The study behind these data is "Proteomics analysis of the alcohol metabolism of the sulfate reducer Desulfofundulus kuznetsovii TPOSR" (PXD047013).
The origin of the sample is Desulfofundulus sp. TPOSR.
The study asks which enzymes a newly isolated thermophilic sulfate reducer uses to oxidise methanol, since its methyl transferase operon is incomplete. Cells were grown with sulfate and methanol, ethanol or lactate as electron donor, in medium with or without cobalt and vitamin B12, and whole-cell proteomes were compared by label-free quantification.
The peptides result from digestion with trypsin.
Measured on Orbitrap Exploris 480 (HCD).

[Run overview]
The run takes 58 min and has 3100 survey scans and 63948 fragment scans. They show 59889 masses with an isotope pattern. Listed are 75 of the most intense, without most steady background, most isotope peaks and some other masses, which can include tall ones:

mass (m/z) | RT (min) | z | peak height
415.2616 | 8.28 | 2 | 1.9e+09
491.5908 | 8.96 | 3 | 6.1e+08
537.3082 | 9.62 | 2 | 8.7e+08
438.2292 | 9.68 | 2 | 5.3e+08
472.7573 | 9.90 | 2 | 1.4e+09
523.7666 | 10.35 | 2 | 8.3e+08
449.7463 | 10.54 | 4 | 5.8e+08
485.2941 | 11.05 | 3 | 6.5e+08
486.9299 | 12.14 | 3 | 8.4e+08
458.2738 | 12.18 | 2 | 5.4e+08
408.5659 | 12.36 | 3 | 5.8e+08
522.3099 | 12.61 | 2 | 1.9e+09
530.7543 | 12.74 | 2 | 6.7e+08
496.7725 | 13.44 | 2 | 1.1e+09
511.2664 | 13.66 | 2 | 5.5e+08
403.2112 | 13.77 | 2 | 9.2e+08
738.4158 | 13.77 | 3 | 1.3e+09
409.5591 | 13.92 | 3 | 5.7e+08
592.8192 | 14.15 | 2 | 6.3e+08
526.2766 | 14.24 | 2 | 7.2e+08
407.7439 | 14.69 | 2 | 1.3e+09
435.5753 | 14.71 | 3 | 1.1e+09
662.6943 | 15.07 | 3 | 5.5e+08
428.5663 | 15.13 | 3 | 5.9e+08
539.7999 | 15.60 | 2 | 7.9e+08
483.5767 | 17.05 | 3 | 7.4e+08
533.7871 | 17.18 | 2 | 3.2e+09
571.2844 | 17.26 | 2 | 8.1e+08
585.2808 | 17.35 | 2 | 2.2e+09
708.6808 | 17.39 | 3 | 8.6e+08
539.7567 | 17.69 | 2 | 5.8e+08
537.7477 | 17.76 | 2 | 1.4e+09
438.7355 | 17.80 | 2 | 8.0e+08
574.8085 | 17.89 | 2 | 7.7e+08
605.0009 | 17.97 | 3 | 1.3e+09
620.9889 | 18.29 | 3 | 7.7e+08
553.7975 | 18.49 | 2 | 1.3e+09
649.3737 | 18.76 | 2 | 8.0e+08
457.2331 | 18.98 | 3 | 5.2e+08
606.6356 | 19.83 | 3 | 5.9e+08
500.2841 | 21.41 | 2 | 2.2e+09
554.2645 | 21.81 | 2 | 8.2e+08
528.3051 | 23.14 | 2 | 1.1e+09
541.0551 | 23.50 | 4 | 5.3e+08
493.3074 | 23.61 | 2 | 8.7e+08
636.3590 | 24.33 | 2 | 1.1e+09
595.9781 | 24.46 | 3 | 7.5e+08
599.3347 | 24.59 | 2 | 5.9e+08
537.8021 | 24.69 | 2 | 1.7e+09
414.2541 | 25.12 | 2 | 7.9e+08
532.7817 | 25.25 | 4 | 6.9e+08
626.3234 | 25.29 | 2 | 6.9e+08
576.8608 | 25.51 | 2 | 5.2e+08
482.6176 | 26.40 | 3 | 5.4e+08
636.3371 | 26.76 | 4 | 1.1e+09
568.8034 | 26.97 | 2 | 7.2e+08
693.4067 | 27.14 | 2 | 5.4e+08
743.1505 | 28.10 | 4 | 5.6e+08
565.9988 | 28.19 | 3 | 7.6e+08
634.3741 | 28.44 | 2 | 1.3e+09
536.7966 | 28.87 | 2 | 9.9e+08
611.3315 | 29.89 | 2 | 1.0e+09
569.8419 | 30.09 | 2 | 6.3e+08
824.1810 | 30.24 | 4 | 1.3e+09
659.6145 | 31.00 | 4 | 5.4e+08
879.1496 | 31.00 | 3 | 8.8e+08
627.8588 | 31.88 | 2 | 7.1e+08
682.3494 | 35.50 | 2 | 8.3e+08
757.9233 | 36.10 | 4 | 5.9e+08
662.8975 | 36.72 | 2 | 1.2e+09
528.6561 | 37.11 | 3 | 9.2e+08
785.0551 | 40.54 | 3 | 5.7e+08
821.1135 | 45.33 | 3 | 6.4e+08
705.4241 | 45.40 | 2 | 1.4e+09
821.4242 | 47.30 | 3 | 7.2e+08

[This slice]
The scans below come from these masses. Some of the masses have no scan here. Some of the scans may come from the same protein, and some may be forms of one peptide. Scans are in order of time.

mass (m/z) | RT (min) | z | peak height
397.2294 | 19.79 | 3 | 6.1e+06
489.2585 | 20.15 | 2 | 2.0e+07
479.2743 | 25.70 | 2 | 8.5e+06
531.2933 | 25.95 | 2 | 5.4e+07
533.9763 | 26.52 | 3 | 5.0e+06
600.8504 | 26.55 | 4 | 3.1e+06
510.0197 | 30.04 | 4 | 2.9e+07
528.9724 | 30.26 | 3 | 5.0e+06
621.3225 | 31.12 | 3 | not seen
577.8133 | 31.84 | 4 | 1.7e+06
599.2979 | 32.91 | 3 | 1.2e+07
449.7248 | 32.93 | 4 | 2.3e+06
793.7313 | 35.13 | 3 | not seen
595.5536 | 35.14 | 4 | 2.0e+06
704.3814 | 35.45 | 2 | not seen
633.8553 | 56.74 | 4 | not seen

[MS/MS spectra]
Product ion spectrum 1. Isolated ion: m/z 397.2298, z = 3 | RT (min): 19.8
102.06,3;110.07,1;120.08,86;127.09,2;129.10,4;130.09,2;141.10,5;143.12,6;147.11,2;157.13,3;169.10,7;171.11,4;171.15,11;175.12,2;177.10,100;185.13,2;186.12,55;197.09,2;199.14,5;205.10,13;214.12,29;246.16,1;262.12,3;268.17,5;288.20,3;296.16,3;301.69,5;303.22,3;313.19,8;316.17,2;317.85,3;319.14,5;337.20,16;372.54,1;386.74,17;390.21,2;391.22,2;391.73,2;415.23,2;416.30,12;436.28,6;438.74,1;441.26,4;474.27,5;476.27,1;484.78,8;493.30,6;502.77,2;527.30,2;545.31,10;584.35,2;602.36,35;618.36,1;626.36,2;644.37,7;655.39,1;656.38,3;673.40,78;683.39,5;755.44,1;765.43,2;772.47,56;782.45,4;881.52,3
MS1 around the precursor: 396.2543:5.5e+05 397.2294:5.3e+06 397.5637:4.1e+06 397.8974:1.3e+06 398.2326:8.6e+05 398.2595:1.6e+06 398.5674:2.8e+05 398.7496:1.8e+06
Identified fragments: 147.11 -> y1+ +K, 303.22 -> y2+ +R, 416.30 -> y3+ +I, 602.36 -> y5+ +GE, 301.69 -> y5++, 673.40 -> y6+ +A, 337.20 -> y6++, 772.47 -> y7+ +V, 386.74 -> y7++, 436.28 -> y8++ +V, 493.30 -> y9++ +N, 205.10 -> b2+ +GF, 319.14 -> b3+ +N, 129.10 -> y1-H2O+, 130.09 -> y1-NH3+, 584.35 -> y5-H2O+, 655.39 -> y6-H2O+, 656.38 -> y6-NH3+, 755.44 -> y7-NH3+, 484.78 -> y9-NH3++, 177.10 -> a2+, 391.22 -> precursor-H2O+++, 143.12 -> int VA-CO, 171.11 -> int VA, 171.15 -> int VV-CO, 186.12 -> int NV-CO, 199.14 -> int VV, 214.12 -> int NV, 262.12 -> int FN, 313.19 -> int NVV, 102.06 -> Imm-E, 120.08 -> Imm-F
Peptide: GFNVVAGEIRK, firm
Source protein: Methyl-accepting chemotaxis protein (MCP) signalling domain-containing protein (SAMN02745219_03527, A0A1M6MTV6, Desulfofundulus thermosubterraneus)

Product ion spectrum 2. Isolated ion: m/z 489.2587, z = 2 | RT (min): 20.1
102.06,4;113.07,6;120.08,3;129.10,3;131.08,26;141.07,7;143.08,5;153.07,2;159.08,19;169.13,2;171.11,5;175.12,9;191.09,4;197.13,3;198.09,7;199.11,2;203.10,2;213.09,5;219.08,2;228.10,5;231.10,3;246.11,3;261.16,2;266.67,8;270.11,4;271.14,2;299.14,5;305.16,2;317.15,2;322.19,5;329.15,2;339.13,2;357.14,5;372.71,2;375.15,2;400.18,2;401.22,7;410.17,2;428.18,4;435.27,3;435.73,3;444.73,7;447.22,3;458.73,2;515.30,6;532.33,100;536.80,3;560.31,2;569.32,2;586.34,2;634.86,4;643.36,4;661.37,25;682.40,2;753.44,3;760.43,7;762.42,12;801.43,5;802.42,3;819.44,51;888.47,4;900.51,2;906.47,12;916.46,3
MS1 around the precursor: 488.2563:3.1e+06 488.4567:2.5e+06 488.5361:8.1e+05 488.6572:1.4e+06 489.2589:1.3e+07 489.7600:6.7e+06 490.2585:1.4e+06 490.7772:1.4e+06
Identified fragments: 175.12 -> y1+ +R, 322.19 -> y2+ +F, 435.27 -> y3+ +L, 532.33 -> y4+ +P, 266.67 -> y4++, 661.37 -> y5+ +E, 762.42 -> y6+ +T, 819.44 -> y7+ +G, 906.47 -> y8+ +S, 159.08 -> b2+ +AS, 317.15 -> b4+ +GT, 305.16 -> y2-NH3+, 515.30 -> y4-NH3+, 643.36 -> y5-H2O+, 372.71 -> y6-H2O++, 801.43 -> y7-H2O+, 802.42 -> y7-NH3+, 401.22 -> y7-H2O++, 444.73 -> y8-H2O++, 141.07 -> b2-H2O+, 198.09 -> b3-H2O+, 299.14 -> b4-H2O+, 428.18 -> b5-H2O+, 131.08 -> a2+, 203.10 -> int TE-CO, 213.09 -> int TE-H2O, 228.10 -> int SGT-H2O, 231.10 -> int TE, 246.11 -> int SGT, 375.15 -> int SGTE, 102.06 -> Imm-E, 120.08 -> Imm-F
Peptide: ASGTEPLFR, firm
Source protein: Phosphoglucomutase (SAMN02745219_02185, A0A1M6I1P1, Desulfofundulus thermosubterraneus)

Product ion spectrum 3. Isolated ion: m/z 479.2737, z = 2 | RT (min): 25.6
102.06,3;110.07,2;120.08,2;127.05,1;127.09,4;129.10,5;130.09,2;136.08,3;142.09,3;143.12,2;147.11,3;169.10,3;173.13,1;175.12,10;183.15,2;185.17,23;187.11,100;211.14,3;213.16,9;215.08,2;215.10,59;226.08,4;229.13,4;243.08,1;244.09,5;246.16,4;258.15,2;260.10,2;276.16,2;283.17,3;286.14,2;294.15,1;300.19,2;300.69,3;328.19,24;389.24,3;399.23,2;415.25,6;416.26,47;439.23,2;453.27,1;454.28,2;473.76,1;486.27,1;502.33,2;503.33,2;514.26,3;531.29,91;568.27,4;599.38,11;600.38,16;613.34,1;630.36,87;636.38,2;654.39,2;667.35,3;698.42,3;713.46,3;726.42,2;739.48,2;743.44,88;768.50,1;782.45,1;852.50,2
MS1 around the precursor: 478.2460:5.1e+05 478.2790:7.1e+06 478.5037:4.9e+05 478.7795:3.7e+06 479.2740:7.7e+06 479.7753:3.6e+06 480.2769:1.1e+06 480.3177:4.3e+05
Identified fragments: 175.12 -> y1+ +R, 246.16 -> y2+ +A, 416.26 -> y4+ +GL, 531.29 -> y5+ +D, 630.36 -> y6+ +V, 743.44 -> y7+ +L, 215.10 -> b2+ +DV, 328.19 -> b3+ +L, 229.13 -> y2-NH3+, 399.23 -> y4-NH3+, 514.26 -> y5-NH3+, 613.34 -> y6-NH3+, 726.42 -> y7-NH3+, 187.11 -> a2+, 300.19 -> a3+, 185.17 -> int VL-CO, 213.16 -> int VL, 286.14 -> int DGL
Peptide: DVLVDGLAR, firm
Source protein: Aminotransferase (SAMN02745219_00355, A0A1M6B9D4, Desulfofundulus thermosubterraneus)

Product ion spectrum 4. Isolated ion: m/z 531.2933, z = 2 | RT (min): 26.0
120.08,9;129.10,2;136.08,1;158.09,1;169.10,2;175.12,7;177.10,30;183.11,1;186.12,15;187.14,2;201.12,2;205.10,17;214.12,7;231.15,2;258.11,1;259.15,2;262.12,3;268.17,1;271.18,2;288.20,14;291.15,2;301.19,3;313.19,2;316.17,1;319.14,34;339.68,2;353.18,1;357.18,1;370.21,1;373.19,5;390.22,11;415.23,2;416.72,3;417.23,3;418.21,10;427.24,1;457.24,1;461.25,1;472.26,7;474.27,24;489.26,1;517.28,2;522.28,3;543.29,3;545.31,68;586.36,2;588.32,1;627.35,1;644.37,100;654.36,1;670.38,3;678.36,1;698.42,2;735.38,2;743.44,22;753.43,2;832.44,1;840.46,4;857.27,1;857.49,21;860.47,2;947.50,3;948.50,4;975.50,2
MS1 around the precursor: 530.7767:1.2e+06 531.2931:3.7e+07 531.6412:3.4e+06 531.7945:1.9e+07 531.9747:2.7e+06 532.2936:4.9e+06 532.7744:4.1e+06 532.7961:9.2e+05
Compared with scan 1, the neutral mass is about 128.10 Da lighter. Recurring here: scan 1's b2+ and b3+. Shifted by that mass: scan 1's y2+ to 175.12 (y1+ here), y3+ to 288.20 (y2+ here), y5+ to 474.27 (y4+ here), y6+ to 545.31 (y5+ here), y7+ to 644.37 (y6+ here).
Identified fragments: 175.12 -> y1+ +R, 288.20 -> y2+ +I, 474.27 -> y4+ +GE, 545.31 -> y5+ +A, 644.37 -> y6+ +V, 743.44 -> y7+ +V, 857.49 -> y8+ +N, 205.10 -> b2+ +GF, 319.14 -> b3+ +N, 418.21 -> b4+ +V, 517.28 -> b5+ +V, 588.32 -> b6+ +A, 158.09 -> y1-NH3+, 271.18 -> y2-NH3+, 457.24 -> y4-NH3+, 627.35 -> y6-NH3+, 840.46 -> y8-NH3+, 177.10 -> a2+, 291.15 -> a3+, 390.22 -> a4+, 522.28 -> precursor-H2O++, 186.12 -> int NV-CO, 214.12 -> int NV, 258.11 -> int AGE, 262.12 -> int FN, 313.19 -> int NVV, 357.18 -> int VAGE, 120.08 -> Imm-F
Peptide: GFNVVAGEIR, firm
Source protein: Methyl-accepting chemotaxis protein (MCP) signalling domain-containing protein (SAMN02745219_03527, A0A1M6MTV6, Desulfofundulus thermosubterraneus)

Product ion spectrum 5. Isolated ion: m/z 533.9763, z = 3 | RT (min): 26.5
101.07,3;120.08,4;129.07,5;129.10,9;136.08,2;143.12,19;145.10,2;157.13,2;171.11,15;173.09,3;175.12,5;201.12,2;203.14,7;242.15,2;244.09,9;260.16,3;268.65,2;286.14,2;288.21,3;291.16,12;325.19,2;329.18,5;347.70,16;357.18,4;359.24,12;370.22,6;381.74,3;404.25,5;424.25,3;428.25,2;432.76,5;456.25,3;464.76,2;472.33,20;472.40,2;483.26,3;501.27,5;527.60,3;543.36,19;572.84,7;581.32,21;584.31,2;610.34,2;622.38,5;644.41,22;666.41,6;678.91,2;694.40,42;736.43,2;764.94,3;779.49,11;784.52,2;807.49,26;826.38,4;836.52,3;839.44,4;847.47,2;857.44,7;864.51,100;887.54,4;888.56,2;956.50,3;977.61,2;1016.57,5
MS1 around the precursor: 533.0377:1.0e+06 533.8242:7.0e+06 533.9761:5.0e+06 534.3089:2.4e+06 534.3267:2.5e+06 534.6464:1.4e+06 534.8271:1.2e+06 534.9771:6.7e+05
Identified fragments: 175.12 -> y1+ +R, 288.21 -> y2+ +L, 359.24 -> y3+ +A, 472.33 -> y4+ +L, 543.36 -> y5+ +A, 644.41 -> y6+ +T, 887.54 -> y9+ +GSV, 1016.57 -> y10+ +E, 572.84 -> y11++ +K, 622.38 -> y12++ +V, 678.91 -> y13++ +I, 736.43 -> y14++ +D, 764.94 -> y15++ +G, 129.07 -> b2+ +AG, 244.09 -> b3+ +D, 357.18 -> b4+ +I, 456.25 -> b5+ +V, 857.44 -> b9+, 956.50 -> b10+ +V, 839.44 -> b9-H2O+, 101.07 -> a2+, 329.18 -> a4+, 428.25 -> a5+, 286.14 -> int GDI
Peptide: AGDIVKEGSVTALALR, firm
Source protein: Methyl-accepting chemotaxis protein (MCP) signalling domain-containing protein (SAMN02745219_03527, A0A1M6MTV6, Desulfofundulus thermosubterraneus)

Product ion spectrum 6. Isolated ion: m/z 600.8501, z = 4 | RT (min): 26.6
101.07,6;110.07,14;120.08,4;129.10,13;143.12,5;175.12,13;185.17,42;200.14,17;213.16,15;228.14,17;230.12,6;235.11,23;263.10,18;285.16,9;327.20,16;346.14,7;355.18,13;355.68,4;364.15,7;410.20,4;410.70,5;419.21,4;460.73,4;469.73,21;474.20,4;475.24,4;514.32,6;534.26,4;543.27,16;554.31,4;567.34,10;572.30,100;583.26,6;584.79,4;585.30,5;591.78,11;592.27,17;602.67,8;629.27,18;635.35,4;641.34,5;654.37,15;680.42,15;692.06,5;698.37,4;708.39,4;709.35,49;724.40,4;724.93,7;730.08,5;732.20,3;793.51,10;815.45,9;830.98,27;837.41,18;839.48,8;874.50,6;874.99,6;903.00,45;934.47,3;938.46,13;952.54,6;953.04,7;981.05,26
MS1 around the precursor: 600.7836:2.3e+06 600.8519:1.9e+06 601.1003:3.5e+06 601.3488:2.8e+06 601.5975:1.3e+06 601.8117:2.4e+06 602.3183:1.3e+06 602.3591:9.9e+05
Identified fragments: 175.12 -> y1+ +R, 567.34 -> y5+, 680.42 -> y6+ +I, 793.51 -> y7+ +I, 514.32 -> y9++ +PH, 724.93 -> y13++, 830.98 -> y15++ +PD, 554.31 -> y15+++, 874.50 -> y16++ +S, 903.00 -> y17++ +G, 952.54 -> y18++ +V, 635.35 -> y18+++, 981.05 -> y19++ +G, 654.37 -> y19+++, 692.06 -> y20+++ +L, 730.08 -> y21+++ +N, 213.16 -> b2+ +VI, 327.20 -> b3+ +N, 953.04 -> b19++, 185.17 -> a2+, 285.16 -> int NLG, 110.07 -> Imm-H
Peptide: VINLGVGSPDRPPAPHIIAALHR, firm
Source protein: Aminotransferase (SAMN02745219_00355, A0A1M6B9D4, Desulfofundulus thermosubterraneus)

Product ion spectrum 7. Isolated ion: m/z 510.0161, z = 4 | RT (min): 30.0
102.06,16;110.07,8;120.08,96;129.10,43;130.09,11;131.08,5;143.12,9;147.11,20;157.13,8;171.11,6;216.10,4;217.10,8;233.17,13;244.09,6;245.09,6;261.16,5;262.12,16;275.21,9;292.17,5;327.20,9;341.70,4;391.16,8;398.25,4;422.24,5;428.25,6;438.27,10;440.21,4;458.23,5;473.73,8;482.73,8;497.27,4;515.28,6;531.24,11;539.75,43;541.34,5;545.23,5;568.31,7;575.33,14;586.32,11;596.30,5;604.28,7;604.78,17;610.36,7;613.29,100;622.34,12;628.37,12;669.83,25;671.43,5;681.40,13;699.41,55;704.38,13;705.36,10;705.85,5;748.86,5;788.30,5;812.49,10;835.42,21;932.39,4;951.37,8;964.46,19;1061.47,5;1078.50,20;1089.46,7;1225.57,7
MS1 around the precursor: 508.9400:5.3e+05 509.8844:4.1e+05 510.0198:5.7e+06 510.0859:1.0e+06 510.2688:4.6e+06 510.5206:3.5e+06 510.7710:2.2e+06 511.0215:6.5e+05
Identified fragments: 147.11 -> y1+ +K, 275.21 -> y2+ +K, 438.27 -> y3+ +Y, 575.33 -> y4+ +H, 704.38 -> y5+ +E, 835.42 -> y6+ +M, 964.46 -> y7+ +E, 482.73 -> y7++, 1078.50 -> y8+ +N, 539.75 -> y8++, 1225.57 -> y9+ +F, 613.29 -> y9++, 669.83 -> y10++ +I, 748.86 -> y12++ +SA, 628.37 -> b6+, 699.41 -> b7+ +A, 812.49 -> b8+ +I, 129.10 -> y1-H2O+, 130.09 -> y1-NH3+, 473.73 -> y7-H2O++, 1061.47 -> y8-NH3+, 531.24 -> y8-NH3++, 604.28 -> y9-H2O++, 604.78 -> y9-NH3++, 610.36 -> b6-H2O+, 681.40 -> b7-H2O+, 143.12 -> int GL-CO, 171.11 -> int GL, 216.10 -> int NE-CO, 233.17 -> int IF-CO, 244.09 -> int NE, 261.16 -> int IF, 262.12 -> int FN, 292.17 -> int YK, 391.16 -> int FNE, 428.25 -> int KGLE, 102.06 -> Imm-E, 110.07 -> Imm-H, 120.08 -> Imm-F
Peptide: IKGLESAIFNEMEHYKK, good
Source protein: Aminotransferase (SAMN02745219_00355, A0A1M6B9D4, Desulfofundulus thermosubterraneus)

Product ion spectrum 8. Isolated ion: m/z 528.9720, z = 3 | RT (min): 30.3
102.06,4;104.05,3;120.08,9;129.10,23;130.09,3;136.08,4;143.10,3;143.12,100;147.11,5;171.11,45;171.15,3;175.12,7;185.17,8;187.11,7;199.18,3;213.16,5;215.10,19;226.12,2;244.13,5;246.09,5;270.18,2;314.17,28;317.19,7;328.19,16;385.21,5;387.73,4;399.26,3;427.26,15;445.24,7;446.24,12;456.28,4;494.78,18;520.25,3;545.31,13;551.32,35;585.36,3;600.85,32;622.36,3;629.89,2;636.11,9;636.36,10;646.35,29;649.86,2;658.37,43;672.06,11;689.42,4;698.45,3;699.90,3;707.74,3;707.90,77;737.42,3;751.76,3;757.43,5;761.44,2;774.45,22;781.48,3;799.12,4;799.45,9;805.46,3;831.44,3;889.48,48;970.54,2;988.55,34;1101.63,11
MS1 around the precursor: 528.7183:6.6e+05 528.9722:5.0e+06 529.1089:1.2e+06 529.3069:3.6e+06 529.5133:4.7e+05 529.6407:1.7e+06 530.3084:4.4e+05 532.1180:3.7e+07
Identified fragments: 175.12 -> y1+ +R, 317.19 -> y3+ +AA, 446.24 -> y4+ +E, 988.55 -> y9+, 494.78 -> y9++, 1101.63 -> y10+ +L, 551.32 -> y10++, 600.85 -> y11++ +V, 658.37 -> y12++ +D, 707.90 -> y13++ +V, 757.43 -> y14++ +V, 171.11 -> b2+ +AV, 270.18 -> b3+ +V, 385.21 -> b4+ +D, 970.54 -> y9-H2O+, 649.86 -> y12-NH3++, 143.12 -> a2+, 185.17 -> int VL-CO, 187.11 -> int VD-CO, 213.16 -> int VL, 215.10 -> int VD, 314.17 -> int VVD, 328.19 -> int DVL, 427.26 -> int VDVL, 102.06 -> Imm-E
Peptide: AVVDVLT[Formyl]AKTLEAAR, tentative; else AVVDVLTAKT[Formyl]LEAAR, tentative
Source protein: tRNA N6-adenosine threonylcarbamoyltransferase (tsaD, A0A6N7ILW0, Desulfofundulus thermobenzoicus)

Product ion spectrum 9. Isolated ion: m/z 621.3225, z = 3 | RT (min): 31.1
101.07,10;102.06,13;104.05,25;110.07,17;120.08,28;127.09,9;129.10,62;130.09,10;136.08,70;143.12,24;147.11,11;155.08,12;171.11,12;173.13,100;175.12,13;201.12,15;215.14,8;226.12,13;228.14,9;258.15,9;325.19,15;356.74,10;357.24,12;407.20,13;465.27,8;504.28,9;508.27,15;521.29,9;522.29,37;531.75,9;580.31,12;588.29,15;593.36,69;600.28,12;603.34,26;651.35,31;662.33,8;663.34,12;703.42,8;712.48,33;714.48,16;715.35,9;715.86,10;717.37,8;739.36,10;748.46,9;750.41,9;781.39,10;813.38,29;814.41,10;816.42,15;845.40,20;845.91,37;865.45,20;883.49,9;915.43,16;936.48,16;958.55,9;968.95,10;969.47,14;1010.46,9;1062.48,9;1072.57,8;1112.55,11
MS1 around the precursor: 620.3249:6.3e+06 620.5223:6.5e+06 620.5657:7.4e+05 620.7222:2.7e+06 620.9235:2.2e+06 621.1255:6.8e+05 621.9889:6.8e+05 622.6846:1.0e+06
Identified fragments: 147.11 -> y1+ +K, 580.31 -> y5+, 651.35 -> y6+ +A, 750.41 -> y7+ +V, 865.45 -> y8+ +D, 936.48 -> y9+ +A, 600.28 -> b5+, 813.38 -> b7+ +VN, 407.20 -> b7++, 1112.55 -> b10+ +LAD, 129.10 -> y1-H2O+, 130.09 -> y1-NH3+, 258.15 -> y2-NH3+, 101.07 -> a1+, 102.06 -> Imm-E, 120.08 -> Imm-F
Peptide: QRGEEVNLADVAASFQK, firm
Source protein: a variant or close relative of tRNA N6-adenosine threonylcarbamoyltransferase (tsaD, A0A6N7ILW0, Desulfofundulus thermobenzoicus)

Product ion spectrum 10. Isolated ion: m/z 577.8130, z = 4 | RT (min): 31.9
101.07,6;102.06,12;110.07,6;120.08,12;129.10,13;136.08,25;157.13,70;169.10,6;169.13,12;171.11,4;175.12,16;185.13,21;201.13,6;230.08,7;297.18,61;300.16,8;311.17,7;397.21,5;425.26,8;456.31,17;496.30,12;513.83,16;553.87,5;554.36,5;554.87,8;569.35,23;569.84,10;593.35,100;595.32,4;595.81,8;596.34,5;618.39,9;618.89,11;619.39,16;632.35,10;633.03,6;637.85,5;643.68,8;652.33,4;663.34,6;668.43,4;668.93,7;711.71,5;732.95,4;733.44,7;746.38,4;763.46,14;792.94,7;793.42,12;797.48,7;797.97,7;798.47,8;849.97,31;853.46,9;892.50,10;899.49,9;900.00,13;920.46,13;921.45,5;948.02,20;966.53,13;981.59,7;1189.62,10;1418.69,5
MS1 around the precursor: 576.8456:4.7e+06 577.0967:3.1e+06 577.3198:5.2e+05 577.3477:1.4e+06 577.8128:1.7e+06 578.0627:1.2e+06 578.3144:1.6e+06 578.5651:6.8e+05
Identified fragments: nothing assigned
Peptide: no peptide assigned

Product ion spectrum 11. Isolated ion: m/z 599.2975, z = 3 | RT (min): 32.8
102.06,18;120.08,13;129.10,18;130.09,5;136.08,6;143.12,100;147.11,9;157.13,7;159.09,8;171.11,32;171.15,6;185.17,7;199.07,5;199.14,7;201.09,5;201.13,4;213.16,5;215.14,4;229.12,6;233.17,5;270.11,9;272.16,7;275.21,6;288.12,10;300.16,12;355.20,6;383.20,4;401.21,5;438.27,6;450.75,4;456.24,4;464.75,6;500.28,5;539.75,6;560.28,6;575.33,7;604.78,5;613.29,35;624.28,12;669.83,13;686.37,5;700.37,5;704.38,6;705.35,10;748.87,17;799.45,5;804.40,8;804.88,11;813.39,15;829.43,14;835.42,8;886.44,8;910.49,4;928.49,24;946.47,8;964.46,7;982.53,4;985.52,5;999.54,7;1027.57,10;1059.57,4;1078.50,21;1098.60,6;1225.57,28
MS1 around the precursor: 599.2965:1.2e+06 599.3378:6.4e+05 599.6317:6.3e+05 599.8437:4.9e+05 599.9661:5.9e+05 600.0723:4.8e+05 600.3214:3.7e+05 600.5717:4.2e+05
Against scan 7, this peptide measures about 241.16 Da lighter. Shared peaks include that scan's y6+, y7+, y8+, y8++, y9+, y9++, y10++ and y12++.
Identified fragments: 147.11 -> y1+ +K, 275.21 -> y2+ +K, 438.27 -> y3+ +Y, 575.33 -> y4+ +H, 704.38 -> y5+ +E, 835.42 -> y6+ +M, 964.46 -> y7+ +E, 1078.50 -> y8+ +N, 539.75 -> y8++, 1225.57 -> y9+ +F, 613.29 -> y9++, 669.83 -> y10++ +I, 705.35 -> y11++ +A, 748.87 -> y12++ +S, 813.39 -> y13++ +E, 171.11 -> b2+ +GL, 300.16 -> b3+ +E, 129.10 -> y1-H2O+, 130.09 -> y1-NH3+, 686.37 -> y5-H2O+, 604.78 -> y9-NH3++, 804.88 -> y13-NH3++, 700.37 -> b7-H2O+, 143.12 -> a2+, 272.16 -> a3+, 270.11 -> int ESA-H2O, 288.12 -> int ESA, 401.21 -> int LESA, 102.06 -> Imm-E, 120.08 -> Imm-F, 136.08 -> Imm-Y
Peptide: GLESAIFNEMEHYKK, firm
Source protein: Aminotransferase (SAMN02745219_00355, A0A1M6B9D4, Desulfofundulus thermosubterraneus)

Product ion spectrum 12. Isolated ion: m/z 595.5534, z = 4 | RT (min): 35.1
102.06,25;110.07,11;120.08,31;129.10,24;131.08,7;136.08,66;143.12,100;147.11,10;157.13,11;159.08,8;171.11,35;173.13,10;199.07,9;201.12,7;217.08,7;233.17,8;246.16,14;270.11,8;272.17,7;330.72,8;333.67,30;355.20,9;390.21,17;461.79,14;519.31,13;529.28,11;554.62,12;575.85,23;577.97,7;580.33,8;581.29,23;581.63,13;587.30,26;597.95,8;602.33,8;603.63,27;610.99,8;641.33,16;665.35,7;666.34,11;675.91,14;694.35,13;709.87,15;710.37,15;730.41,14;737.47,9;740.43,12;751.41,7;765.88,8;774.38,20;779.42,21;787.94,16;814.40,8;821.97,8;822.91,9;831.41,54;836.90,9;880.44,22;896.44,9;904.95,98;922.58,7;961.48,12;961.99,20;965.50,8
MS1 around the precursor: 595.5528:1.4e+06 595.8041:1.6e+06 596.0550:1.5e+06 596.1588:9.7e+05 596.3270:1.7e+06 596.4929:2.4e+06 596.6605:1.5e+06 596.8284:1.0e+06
Relative to scan 11, this peptide measures about 583.31 Da heavier. Recurring here: scan 11's b2+. Moved by the same mass, divided by the ion's charge: that scan's y8++ to 831.41 (y13++ here), y9++ to 904.95 (y14++ here), y10++ to 961.48 (y15++ here).
Identified fragments: 246.16 -> y2+ +AR, 602.33 -> y5+ +QVE, 709.87 -> y11++, 774.38 -> y12++ +E, 831.41 -> y13++ +N, 554.62 -> y13+++, 904.95 -> y14++ +F, 603.63 -> y14+++, 961.48 -> y15++ +I, 641.33 -> y15+++, 171.11 -> b2+ +GL, 765.88 -> y12-NH3++, 822.91 -> y13-NH3++, 896.44 -> y14-NH3++, 143.12 -> a2+, 272.17 -> a3+, 131.08 -> int SA-CO, 159.08 -> int SA, 199.07 -> int ES-H2O, 217.08 -> int ES, 102.06 -> Imm-E, 110.07 -> Imm-H, 120.08 -> Imm-F, 136.08 -> Imm-Y, 710.37 -> y11++ iso1
Peptide: GLESAIFNEMEHYKKQVEAR, good
Source protein: Aminotransferase (SAMN02745219_00355, A0A1M6B9D4, Desulfofundulus thermosubterraneus)

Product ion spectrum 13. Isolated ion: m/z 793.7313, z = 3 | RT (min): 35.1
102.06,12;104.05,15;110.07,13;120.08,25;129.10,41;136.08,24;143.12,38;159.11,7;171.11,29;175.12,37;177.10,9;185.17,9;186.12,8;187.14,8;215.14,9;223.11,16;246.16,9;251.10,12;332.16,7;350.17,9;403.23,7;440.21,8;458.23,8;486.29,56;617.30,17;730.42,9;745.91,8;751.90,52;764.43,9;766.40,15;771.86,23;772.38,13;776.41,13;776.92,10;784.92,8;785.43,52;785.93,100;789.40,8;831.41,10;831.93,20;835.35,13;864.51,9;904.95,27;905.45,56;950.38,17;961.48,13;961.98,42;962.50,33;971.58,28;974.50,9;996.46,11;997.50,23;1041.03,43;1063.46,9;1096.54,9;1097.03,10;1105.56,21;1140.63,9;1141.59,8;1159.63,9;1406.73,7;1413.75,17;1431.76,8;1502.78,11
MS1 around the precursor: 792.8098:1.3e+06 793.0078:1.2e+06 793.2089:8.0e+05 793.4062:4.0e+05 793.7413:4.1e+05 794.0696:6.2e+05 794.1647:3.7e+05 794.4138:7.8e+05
Same neutral mass as scan 12, at another charge and at about the same time. Recurring here: that scan's b2+, y2+, y13++ and y14++.
Identified fragments: 175.12 -> y1+ +R, 246.16 -> y2+ +A, 730.42 -> y6+, 831.41 -> y13++, 904.95 -> y14++ +F, 171.11 -> b2+ +GL, 458.23 -> b5+ +ESA, 961.48 -> b9+, 1140.63 -> y9-H2O+, 1096.54 -> y18-NH3++, 440.21 -> b5-H2O+, 143.12 -> a2+, 102.06 -> Imm-E, 104.05 -> Imm-M, 110.07 -> Imm-H, 120.08 -> Imm-F, 136.08 -> Imm-Y, 905.45 -> y14++ iso1
Peptide: GLESAIFNEMEHYKKQVEAR, good
Source protein: Aminotransferase (SAMN02745219_00355, A0A1M6B9D4, Desulfofundulus thermosubterraneus)

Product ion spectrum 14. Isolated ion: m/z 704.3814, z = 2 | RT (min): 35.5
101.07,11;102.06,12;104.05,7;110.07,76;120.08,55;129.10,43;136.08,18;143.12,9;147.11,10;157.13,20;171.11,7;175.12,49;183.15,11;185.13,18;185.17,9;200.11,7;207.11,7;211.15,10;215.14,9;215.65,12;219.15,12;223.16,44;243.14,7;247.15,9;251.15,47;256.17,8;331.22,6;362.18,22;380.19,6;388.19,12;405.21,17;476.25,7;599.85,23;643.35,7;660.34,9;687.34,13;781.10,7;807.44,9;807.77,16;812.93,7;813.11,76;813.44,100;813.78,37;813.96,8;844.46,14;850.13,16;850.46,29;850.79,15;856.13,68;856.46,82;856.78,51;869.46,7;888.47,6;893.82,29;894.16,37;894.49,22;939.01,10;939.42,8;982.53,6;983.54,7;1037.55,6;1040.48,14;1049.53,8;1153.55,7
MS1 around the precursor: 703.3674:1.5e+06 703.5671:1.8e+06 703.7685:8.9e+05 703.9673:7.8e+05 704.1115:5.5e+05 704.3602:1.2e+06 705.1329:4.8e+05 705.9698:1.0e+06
Identified fragments: nothing assigned
Peptide: unknown

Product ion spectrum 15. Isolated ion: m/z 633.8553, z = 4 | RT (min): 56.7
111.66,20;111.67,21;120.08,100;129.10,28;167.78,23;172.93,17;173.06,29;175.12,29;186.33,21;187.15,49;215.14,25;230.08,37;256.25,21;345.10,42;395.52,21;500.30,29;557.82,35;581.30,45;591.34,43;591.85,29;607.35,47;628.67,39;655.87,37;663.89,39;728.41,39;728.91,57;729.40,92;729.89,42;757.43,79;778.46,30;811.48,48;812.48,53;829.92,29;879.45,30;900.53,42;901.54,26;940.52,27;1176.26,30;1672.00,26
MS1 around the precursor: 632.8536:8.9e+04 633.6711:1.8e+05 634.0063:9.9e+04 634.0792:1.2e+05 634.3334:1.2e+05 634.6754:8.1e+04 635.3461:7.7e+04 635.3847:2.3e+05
Identified fragments: nothing assigned
Peptide: unidentified

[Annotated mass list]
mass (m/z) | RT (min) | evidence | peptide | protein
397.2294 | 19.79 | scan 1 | GFNVVAGEIRK | Methyl-accepting chemotaxis protein (MCP) signalling domain-containing protein (A0A1M6MTV6)
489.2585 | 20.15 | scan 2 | ASGTEPLFR | Phosphoglucomutase (A0A1M6I1P1)
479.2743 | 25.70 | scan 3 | DVLVDGLAR | Aminotransferase (A0A1M6B9D4)
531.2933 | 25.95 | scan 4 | GFNVVAGEIR | Methyl-accepting chemotaxis protein (MCP) signalling domain-containing protein (A0A1M6MTV6)
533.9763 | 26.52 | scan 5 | AGDIVKEGSVTALALR | Methyl-accepting chemotaxis protein (MCP) signalling domain-containing protein (A0A1M6MTV6)
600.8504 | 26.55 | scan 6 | VINLGVGSPDRPPAPHIIAALHR | Aminotransferase (A0A1M6B9D4)
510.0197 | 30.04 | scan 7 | IKGLESAIFNEMEHYKK | Aminotransferase (A0A1M6B9D4)
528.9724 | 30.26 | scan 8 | AVVDVLT[Formyl]AKTLEAAR (site uncertain) | tsaD
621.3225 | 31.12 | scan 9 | QRGEEVNLADVAASFQK | a variant or close relative of tsaD
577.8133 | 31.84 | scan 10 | unknown | -
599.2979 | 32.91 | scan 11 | GLESAIFNEMEHYKK | Aminotransferase (A0A1M6B9D4)
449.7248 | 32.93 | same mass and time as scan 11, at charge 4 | GLESAIFNEMEHYKK | Aminotransferase (A0A1M6B9D4)
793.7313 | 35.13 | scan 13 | GLESAIFNEMEHYKKQVEAR | Aminotransferase (A0A1M6B9D4)
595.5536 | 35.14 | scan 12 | GLESAIFNEMEHYKKQVEAR | Aminotransferase (A0A1M6B9D4)
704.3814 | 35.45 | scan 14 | unknown | -
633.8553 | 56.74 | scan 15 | unknown | -

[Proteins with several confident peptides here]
- Scans 1, 4 and 5: 3 peptides of Methyl-accepting chemotaxis protein (MCP) signalling domain-containing protein (SAMN02745219_03527, A0A1M6MTV6, Desulfofundulus thermosubterraneus). These scans cover residues 90-105 and 237-247 of its 317 residues.
- Scans 3, 6, 7, 11, 12 and 13: 5 peptides of Aminotransferase (SAMN02745219_00355, A0A1M6B9D4, Desulfofundulus thermosubterraneus). These scans cover residues 7-28, 32-54 and 301-309 of its 388 residues.
- Scans 8 and 9: 2 peptides of tRNA N6-adenosine threonylcarbamoyltransferase (tsaD, A0A6N7ILW0, Desulfofundulus thermobenzoicus) or of its close relatives.